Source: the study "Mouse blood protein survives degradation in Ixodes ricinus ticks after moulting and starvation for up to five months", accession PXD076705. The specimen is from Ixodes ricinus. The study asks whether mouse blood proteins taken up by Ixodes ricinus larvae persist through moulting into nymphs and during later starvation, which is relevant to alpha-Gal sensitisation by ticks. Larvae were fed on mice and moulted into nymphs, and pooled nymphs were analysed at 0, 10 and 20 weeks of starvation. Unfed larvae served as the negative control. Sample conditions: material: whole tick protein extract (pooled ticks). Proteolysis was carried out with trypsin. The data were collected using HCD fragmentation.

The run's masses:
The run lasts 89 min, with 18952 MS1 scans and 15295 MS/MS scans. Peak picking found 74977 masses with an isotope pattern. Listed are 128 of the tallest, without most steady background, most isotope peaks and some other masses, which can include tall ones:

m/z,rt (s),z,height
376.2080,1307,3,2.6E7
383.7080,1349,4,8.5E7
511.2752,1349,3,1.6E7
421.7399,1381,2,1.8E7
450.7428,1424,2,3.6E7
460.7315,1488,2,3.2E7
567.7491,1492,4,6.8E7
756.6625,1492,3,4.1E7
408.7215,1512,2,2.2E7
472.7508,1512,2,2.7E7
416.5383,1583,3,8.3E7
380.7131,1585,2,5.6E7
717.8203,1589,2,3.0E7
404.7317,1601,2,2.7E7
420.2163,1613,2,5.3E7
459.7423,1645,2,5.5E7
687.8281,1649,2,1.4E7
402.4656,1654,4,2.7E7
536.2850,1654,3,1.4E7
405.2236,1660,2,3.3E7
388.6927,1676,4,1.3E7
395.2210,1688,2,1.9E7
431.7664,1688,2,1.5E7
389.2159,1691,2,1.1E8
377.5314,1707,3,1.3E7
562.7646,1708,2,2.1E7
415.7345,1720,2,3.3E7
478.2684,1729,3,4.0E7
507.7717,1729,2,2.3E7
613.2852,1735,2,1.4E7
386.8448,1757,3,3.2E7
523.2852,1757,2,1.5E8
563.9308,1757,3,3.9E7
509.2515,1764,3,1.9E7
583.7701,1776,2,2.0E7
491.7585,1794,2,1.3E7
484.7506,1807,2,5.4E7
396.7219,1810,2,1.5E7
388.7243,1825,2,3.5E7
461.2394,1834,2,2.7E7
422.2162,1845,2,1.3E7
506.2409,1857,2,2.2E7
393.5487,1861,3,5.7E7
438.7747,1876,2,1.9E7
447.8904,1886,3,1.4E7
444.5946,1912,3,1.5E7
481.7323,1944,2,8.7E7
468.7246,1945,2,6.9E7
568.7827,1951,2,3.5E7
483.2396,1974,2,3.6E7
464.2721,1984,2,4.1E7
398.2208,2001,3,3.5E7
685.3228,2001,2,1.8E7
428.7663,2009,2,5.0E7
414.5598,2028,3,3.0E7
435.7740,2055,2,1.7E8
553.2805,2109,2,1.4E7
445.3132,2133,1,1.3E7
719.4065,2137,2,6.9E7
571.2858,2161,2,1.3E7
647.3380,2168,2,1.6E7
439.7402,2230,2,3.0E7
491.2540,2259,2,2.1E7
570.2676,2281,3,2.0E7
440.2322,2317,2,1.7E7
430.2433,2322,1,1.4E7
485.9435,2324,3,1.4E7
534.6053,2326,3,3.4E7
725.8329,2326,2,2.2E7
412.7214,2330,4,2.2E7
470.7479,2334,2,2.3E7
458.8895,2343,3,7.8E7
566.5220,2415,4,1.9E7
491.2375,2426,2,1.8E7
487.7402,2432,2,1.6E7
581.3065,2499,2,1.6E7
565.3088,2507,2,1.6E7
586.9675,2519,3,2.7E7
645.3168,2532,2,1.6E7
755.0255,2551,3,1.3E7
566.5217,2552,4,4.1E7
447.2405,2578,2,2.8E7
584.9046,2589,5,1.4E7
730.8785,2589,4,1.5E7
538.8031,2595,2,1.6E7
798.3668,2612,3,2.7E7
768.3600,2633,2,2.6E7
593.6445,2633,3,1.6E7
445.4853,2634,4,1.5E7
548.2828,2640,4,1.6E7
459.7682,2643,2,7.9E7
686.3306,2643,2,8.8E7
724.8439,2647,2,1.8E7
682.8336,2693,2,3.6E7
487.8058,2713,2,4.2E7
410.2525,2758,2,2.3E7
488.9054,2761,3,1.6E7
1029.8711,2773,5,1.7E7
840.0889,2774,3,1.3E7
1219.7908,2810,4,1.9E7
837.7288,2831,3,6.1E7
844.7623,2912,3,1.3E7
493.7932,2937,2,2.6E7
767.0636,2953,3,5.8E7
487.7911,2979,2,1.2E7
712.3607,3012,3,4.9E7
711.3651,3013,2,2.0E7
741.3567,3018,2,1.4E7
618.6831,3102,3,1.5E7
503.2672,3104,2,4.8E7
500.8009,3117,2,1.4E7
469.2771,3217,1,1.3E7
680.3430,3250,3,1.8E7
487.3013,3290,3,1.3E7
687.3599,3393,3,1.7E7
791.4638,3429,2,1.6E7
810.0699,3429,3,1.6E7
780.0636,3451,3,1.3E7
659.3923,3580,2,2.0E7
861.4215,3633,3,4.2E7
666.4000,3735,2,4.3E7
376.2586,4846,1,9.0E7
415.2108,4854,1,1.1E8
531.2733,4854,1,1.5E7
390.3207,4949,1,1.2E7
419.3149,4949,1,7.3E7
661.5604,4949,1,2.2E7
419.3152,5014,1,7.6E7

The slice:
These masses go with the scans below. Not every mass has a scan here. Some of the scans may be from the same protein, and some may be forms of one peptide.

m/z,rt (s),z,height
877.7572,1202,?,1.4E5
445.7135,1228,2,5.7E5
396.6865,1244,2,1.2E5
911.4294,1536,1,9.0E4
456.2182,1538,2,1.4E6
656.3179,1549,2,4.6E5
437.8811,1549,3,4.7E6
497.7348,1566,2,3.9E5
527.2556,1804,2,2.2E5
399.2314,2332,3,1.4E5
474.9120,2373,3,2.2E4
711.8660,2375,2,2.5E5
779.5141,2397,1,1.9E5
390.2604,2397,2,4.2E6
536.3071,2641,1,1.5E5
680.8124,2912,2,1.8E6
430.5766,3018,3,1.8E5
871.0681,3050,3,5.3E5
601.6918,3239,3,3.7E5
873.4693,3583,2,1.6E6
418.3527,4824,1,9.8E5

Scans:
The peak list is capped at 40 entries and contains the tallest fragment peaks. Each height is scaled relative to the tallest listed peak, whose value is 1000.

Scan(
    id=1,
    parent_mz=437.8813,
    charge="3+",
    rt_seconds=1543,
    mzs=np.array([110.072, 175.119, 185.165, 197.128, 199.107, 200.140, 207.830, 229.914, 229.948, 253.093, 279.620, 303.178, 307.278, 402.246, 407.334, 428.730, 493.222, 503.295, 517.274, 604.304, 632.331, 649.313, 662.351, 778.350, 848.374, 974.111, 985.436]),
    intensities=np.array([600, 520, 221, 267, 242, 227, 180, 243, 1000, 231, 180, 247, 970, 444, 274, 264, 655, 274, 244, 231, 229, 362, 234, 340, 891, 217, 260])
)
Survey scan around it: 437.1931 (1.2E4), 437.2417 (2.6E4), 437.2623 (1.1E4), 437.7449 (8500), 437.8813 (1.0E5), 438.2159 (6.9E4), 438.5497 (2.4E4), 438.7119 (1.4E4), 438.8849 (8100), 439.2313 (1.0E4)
Proposed peptides: {"VNLHDESDVQR": "very high, 99%"}
Peak assignments: 110.072 (immonium H), 175.119 (y1), 253.093 (int. HD), 303.178 (y2), 402.246 (y3), 493.222 (y8++), 517.274 (y4), 604.304 (y5), 848.374 (y7), 985.436 (y8)

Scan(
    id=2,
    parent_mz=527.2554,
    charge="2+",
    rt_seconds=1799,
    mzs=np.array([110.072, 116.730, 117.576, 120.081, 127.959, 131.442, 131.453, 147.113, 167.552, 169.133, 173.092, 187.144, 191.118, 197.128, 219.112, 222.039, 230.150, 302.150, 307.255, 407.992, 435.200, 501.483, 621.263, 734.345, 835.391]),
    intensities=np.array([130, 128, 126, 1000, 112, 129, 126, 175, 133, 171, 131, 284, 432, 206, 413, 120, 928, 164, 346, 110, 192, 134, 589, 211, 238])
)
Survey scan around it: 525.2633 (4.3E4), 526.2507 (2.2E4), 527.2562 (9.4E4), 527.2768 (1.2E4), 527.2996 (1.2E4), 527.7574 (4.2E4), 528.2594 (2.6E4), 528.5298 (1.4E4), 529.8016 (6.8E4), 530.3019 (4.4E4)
Proposed peptides: {"FATLADC[Carbamidomethyl]QK": "very high, 99%"}
Peak assignments: 120.081 (immonium F), 147.113 (y1), 173.092 (int. AT), 191.118 (a2), 219.112 (b2), 302.150 (b3-H2O), 435.200 (y3), 621.263 (y5), 734.345 (y6), 835.391 (y7)

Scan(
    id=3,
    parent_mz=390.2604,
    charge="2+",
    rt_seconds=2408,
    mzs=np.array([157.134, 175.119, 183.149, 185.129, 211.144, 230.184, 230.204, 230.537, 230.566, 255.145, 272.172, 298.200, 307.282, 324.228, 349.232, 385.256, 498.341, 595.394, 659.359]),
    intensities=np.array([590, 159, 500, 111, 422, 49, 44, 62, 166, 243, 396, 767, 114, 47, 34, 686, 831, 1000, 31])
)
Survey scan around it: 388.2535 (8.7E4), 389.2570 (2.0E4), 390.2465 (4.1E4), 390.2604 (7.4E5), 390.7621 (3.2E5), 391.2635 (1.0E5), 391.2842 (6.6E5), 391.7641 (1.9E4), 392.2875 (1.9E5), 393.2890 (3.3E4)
Proposed peptides: {"ALPLIPR": "very high, 98%"}
Peak assignments: 157.134 (a2), 175.119 (y1), 183.149 (int. LP-CO), 185.129 (b2), 211.144 (int. LP), 255.145 (y2-NH3), 272.172 (y2), 298.200 (y5++), 324.228 (int. LPL), 385.256 (y3), 498.341 (y4), 595.394 (y5)

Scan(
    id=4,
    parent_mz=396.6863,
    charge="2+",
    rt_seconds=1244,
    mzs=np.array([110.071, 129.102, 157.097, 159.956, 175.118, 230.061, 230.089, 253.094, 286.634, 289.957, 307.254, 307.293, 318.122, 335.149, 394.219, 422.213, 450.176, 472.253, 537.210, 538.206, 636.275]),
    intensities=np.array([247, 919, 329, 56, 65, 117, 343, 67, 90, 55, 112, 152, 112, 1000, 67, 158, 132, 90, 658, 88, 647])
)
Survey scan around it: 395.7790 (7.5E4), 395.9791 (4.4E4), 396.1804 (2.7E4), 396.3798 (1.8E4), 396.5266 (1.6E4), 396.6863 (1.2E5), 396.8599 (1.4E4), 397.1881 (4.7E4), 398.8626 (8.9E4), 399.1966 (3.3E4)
Proposed peptides: {"GVVSDC[Carbamidomethyl]R": "very high, 99%"}
Peak assignments: 129.102 (a2), 157.097 (b2), 175.118 (y1), 318.122 (y2-NH3), 335.149 (y2), 450.176 (y3), 537.210 (y4), 636.275 (y5)

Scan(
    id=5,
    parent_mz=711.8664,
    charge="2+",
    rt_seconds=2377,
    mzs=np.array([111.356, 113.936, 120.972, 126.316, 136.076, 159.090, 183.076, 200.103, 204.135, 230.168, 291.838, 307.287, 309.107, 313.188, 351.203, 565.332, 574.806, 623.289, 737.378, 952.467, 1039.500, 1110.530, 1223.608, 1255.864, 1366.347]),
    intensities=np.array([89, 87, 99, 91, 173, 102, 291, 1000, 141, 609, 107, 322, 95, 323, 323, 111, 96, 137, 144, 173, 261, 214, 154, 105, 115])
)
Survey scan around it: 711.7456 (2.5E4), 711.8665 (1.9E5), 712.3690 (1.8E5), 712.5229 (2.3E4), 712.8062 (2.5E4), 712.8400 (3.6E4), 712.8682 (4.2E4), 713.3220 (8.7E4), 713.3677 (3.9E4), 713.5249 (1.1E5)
Proposed peptides: {"AQLASNTGDTIFGK": "very high, 99%"}
Peak assignments: 183.076 (b2-NH3), 200.103 (b2), 204.135 (y2), 313.188 (b3), 351.203 (y3), 565.332 (y5), 737.378 (y7), 952.467 (y9), 1039.500 (y10), 1110.530 (y11), 1223.608 (y12)

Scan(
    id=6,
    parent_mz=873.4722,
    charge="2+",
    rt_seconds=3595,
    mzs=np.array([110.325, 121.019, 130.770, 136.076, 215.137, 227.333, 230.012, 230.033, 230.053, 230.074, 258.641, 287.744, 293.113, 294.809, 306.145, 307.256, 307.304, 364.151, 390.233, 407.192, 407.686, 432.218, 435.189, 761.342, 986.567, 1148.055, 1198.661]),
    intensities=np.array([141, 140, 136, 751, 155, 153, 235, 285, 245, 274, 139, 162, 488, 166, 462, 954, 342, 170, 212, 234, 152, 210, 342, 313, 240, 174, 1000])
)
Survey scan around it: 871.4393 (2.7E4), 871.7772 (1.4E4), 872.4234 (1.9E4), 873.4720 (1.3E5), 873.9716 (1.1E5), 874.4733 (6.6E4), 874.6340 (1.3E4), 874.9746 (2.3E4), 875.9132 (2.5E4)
Proposed peptides: {"AAYELPDGAELLLGSVK": "moderate, 75%", "other": "very low, 25%"}
Peak assignments: 136.076 (immonium Y), 306.145 (b3), 364.151 (int. AYE), 390.233 (y4), 407.192 (a4), 435.189 (b4), 1198.661 (y12)

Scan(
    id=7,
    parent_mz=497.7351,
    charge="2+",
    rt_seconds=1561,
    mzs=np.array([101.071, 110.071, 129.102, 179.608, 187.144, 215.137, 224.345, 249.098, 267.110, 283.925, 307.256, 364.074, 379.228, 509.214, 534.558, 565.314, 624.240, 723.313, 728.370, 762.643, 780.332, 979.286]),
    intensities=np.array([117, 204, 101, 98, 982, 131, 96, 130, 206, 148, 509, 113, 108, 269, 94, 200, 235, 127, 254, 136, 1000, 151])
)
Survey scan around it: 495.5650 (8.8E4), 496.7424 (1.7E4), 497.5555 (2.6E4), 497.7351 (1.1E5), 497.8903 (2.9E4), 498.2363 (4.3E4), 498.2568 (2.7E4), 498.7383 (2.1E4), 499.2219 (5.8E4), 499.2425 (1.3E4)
Proposed peptides: {"TLGVDSC[Carbamidomethyl]SR": "very high, 99%"}
Peak assignments: 187.144 (a2), 215.137 (b2), 509.214 (y4), 624.240 (y5), 723.313 (y6), 780.332 (y7)

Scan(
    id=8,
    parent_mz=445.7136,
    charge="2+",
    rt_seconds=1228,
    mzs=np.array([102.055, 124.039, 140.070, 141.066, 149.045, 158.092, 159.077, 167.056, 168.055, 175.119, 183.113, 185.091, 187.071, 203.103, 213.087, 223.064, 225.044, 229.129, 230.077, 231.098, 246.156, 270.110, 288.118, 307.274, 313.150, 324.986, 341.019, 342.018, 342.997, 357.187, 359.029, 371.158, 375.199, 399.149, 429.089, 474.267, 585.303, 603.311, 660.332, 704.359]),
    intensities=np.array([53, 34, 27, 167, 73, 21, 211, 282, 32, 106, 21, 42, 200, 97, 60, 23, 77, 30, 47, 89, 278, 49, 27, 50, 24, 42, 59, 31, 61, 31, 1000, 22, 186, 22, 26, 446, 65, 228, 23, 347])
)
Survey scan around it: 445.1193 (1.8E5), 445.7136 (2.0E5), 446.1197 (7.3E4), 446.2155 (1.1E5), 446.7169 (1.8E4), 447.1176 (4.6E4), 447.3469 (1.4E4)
Proposed peptides: {"TEGEEVAR": "high, 90%", "TEGEVEAR": "very low, 5%"}
Peak assignments (best match): 102.055 (immonium E), 158.092 (y1-NH3), 175.119 (y1), 203.103 (a2), 213.087 (b2-H2O), 229.129 (y2-NH3), 231.098 (b2), 246.156 (y2), 270.110 (b3-H2O), 288.118 (b3), 399.149 (b4-H2O), 474.267 (y4), 585.303 (y5-H2O), 603.311 (y5), 660.332 (y6)

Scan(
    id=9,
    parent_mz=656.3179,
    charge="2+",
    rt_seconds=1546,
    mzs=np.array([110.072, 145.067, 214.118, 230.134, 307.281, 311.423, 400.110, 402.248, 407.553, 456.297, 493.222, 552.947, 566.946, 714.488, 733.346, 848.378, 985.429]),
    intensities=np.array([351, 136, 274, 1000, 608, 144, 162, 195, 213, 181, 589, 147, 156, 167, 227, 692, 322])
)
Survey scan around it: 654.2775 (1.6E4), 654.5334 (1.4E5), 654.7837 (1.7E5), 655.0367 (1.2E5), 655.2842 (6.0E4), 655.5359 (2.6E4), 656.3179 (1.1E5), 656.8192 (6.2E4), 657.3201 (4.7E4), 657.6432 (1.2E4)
The same neutral mass as scan 1, at another charge and at about the same time. Shared peaks include scan 1's y3, y7, y8 and y8++.
Proposed peptides: {"VNLHDESDVQR": "very high, 99%"}
Peak assignments: 110.072 (immonium H), 214.118 (b2), 402.248 (y3), 493.222 (y8++), 733.346 (y6), 848.378 (y7), 985.429 (y8)

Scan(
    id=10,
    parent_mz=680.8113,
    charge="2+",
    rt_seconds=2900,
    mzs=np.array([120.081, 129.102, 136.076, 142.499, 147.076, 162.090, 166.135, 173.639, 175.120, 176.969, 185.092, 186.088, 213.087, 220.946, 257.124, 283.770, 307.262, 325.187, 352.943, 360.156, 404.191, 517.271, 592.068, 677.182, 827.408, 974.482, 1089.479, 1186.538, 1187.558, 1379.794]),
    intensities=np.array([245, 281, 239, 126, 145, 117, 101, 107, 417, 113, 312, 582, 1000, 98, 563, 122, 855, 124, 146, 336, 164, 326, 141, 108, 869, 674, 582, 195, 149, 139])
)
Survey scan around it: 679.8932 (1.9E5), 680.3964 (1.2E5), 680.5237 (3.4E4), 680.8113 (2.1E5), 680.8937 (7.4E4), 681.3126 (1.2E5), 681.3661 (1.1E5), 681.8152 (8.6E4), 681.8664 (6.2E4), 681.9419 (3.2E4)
Proposed peptides: {"SSPDFFYLNDR": "very high, 99%"}
Peak assignments: 120.081 (immonium F), 136.076 (immonium Y), 147.076 (a2), 175.120 (y1), 185.092 (int. SP), 213.087 (int. PD), 360.156 (int. PDF), 404.191 (y3), 517.271 (y4), 827.408 (y6), 974.482 (y7), 1089.479 (y8), 1186.538 (y9)

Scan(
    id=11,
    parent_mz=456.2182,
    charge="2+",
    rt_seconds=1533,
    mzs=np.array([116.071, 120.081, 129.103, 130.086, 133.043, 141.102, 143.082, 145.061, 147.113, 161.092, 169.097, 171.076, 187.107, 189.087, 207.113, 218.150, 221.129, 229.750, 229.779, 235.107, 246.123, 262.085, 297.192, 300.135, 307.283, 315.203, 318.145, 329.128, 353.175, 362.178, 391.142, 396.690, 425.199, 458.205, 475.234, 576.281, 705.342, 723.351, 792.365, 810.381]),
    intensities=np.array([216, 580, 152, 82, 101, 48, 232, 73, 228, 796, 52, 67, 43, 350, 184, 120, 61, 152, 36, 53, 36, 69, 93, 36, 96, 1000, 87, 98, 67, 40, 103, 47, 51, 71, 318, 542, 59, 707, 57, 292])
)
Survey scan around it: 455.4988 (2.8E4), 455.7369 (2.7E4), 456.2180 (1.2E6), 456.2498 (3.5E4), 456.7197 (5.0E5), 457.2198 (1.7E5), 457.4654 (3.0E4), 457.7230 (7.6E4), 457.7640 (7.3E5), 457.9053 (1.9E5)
Proposed peptides: {"TSFTC[Carbamidomethyl]PAK": "very high, 99%"}
Peak assignments: 120.081 (immonium F), 129.103 (y1-H2O), 130.086 (y1-NH3), 133.043 (immonium C(cam)), 141.102 (int. PA-CO), 147.113 (y1), 161.092 (a2), 169.097 (int. PA), 171.076 (b2-H2O), 189.087 (b2), 207.113 (int. SF-CO), 218.150 (y2), 235.107 (int. SF), 262.085 (int. TC[Carbamidomethyl]), 297.192 (y3-H2O), 315.203 (y3), 318.145 (b3-H2O), 329.128 (int. C[Carbamidomethyl]PA), 353.175 (y6-H2O++), 362.178 (y6++), 396.690 (y7-H2O++), 458.205 (y4-NH3), 475.234 (y4), 576.281 (y5), 705.342 (y6-H2O), 723.351 (y6), 792.365 (y7-H2O), 810.381 (y7)

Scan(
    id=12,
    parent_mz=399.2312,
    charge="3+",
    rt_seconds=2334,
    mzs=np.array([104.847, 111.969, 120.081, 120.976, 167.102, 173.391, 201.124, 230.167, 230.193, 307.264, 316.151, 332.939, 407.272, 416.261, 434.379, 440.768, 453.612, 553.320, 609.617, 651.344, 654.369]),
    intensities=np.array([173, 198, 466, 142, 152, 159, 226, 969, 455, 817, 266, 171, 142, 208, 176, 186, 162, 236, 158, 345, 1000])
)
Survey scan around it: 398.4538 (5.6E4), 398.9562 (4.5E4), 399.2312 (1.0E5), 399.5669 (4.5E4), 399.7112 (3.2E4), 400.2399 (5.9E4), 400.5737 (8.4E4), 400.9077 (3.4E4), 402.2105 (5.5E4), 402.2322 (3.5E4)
Proposed peptides: {"ISDLITHAIGR": "very high, 99%"}
Peak assignments: 201.124 (b2), 316.151 (b3), 416.261 (y4), 440.768 (y8++), 553.320 (y5), 654.369 (y6)

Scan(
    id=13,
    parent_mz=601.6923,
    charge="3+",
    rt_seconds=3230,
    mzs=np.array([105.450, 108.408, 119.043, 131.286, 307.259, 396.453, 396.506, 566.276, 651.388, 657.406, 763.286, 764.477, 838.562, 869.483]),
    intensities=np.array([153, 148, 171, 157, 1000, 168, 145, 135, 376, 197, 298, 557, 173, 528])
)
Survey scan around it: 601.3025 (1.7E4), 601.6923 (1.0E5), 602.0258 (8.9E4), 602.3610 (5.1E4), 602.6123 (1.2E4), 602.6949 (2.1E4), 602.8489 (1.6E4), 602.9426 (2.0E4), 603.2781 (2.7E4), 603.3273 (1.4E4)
Proposed peptides: {"RNPLGLLVAPDLQGLAR": "high, 90%"}
Peak assignments: 651.388 (b6), 657.406 (y6), 764.477 (b7), 869.483 (y8)

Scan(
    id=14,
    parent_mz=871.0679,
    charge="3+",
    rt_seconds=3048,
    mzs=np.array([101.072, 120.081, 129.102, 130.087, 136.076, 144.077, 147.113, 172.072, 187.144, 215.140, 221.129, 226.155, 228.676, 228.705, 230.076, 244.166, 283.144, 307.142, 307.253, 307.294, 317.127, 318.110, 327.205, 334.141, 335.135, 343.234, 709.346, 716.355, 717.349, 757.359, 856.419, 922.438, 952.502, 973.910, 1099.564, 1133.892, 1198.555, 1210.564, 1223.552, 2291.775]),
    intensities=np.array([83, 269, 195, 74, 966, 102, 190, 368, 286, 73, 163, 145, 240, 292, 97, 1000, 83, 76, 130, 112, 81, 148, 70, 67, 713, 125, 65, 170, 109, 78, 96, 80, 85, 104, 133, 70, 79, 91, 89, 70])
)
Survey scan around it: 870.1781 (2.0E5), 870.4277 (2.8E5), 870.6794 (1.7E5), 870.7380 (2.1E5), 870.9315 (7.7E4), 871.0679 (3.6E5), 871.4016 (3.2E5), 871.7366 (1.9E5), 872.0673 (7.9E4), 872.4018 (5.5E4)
Proposed peptides: {"NGYFADVDNNC[Carbamidomethyl]QIFHVC[Carbamidomethyl]NVVPK isolated at M+1": "high, 90%"}
Peak assignments: 101.072 (immonium Q), 120.081 (immonium F), 129.102 (y1-H2O), 130.087 (y1-NH3), 136.076 (immonium Y), 144.077 (a2), 147.113 (y1), 172.072 (b2), 226.155 (y2-H2O), 230.076 (int. DN), 244.166 (y2), 307.142 (a3), 317.127 (b3-H2O), 318.110 (b3-NH3), 334.141 (int. FAD), 335.135 (b3), 343.234 (y3), 922.438 (y15++), 952.502 (y8), 1099.564 (y9)

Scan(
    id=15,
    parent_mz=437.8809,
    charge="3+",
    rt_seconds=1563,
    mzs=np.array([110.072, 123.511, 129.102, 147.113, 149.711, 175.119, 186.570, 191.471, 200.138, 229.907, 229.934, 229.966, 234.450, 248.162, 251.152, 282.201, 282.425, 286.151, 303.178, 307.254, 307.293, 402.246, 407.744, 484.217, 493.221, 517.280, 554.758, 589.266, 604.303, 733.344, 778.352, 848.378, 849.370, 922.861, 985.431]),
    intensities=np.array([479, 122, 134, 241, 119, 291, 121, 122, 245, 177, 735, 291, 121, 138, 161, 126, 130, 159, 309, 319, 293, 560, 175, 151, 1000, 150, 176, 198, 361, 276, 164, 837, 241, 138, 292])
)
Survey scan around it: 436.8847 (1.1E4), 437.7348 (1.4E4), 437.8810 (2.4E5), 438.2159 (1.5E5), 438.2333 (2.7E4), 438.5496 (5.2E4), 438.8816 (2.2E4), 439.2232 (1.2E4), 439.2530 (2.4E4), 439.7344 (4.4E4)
Same neutral mass as scan 9, at another charge and at about the same time. Shared peaks include scan 9's y3, y6, y7, y8 and y8++.
Proposed peptides: {"VNLHDESDVQR": "very high, 99%"}
Peak assignments: 110.072 (immonium H), 175.119 (y1), 251.152 (int. LH), 286.151 (y2-NH3), 303.178 (y2), 402.246 (y3), 484.217 (y8-H2O++), 493.221 (y8++), 517.280 (y4), 604.303 (y5), 733.344 (y6), 778.352 (b7-NH3), 848.378 (y7), 985.431 (y8)

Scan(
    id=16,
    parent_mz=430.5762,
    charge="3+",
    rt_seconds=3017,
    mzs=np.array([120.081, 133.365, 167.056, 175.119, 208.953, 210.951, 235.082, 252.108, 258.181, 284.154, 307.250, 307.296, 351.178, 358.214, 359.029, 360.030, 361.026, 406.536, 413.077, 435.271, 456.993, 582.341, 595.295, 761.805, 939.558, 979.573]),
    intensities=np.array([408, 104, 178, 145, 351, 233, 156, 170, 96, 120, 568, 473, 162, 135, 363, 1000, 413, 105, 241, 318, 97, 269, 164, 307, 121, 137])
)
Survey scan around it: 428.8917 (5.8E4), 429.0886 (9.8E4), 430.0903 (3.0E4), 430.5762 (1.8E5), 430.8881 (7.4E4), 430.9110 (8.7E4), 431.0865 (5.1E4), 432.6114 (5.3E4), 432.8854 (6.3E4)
Proposed peptides: {"VNHPFLFFIR": "very high, 99%"}
Peak assignments: 120.081 (immonium F), 175.119 (y1), 351.178 (b3), 358.214 (int. PFL), 435.271 (y3), 582.341 (y4), 595.295 (b5), 939.558 (y7)

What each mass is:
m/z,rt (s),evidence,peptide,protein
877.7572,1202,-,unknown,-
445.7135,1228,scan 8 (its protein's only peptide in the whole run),TEGEEVAR,Putative microtubule-associated tumor suppressor candidate 2 (A0A131XQ39) (rests on one peptide)
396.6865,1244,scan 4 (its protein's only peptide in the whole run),GVVSDC[Carbamidomethyl]R,Putative conserved secreted protein (A0A6B0UPM7) (rests on one peptide)
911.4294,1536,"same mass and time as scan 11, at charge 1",TSFTC[Carbamidomethyl]PAK,Putative cuticular protein (A0A0K8RB19)
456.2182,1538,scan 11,TSFTC[Carbamidomethyl]PAK,Putative cuticular protein (A0A0K8RB19)
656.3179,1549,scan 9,VNLHDESDVQR,Putative cuticular protein (A0A0K8RB19)
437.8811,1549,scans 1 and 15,VNLHDESDVQR,Putative cuticular protein (A0A0K8RB19)
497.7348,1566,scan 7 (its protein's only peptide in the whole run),TLGVDSC[Carbamidomethyl]SR,Putative insulin growth factor binding protein (A0A0K8REI9) (rests on one peptide)
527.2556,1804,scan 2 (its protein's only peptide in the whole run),FATLADC[Carbamidomethyl]QK,Putative secreted salivary gland peptidesecreted salivary gland peptide (A0A147BQA3) (rests on one peptide)
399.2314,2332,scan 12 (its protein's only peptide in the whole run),ISDLITHAIGR,Putative m13 family peptidase (A0A0K8R2L4) (rests on one peptide)
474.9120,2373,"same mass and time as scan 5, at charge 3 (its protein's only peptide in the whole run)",AQLASNTGDTIFGK,Putative zinc-binding protein of the histidine triad hit family (A0A0K8R5P4) (rests on one peptide)
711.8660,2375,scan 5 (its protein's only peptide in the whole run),AQLASNTGDTIFGK,Putative zinc-binding protein of the histidine triad hit family (A0A0K8R5P4) (rests on one peptide)
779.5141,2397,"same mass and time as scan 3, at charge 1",ALPLIPR,Putative cuticular protein (A0A0K8RB19)
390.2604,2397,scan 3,ALPLIPR,Putative cuticular protein (A0A0K8RB19)
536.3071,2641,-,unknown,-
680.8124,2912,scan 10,SSPDFFYLNDR,Putative cuticular protein (A0A0K8RB19)
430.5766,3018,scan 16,VNHPFLFFIR,Putative tick serpins 10 (V5H7A1)
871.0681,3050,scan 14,NGYFADVDNNC[Carbamidomethyl]QIFHVC[Carbamidomethyl]NVVPK isolated at M+1,Putative cuticular protein (A0A0K8RB19)
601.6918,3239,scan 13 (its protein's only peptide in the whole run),RNPLGLLVAPDLQGLAR,Putative maltase-glucoamylase (A0A6B0VGX9) (rests on one peptide)
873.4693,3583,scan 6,AAYELPDGAELLLGSVK (uncertain),"Putative cuticular protein (A0A0K8RB19), if the peptide is right"
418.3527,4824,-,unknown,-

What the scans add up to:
- Scans 1, 3, 9, 10, 11, 14 and 15: 5 peptides of Putative cuticular protein (A0A0K8RB19). These scans cover residues 41-70, 108-118 and 124-141 of its 148 residues. Scan 6 may belong here too.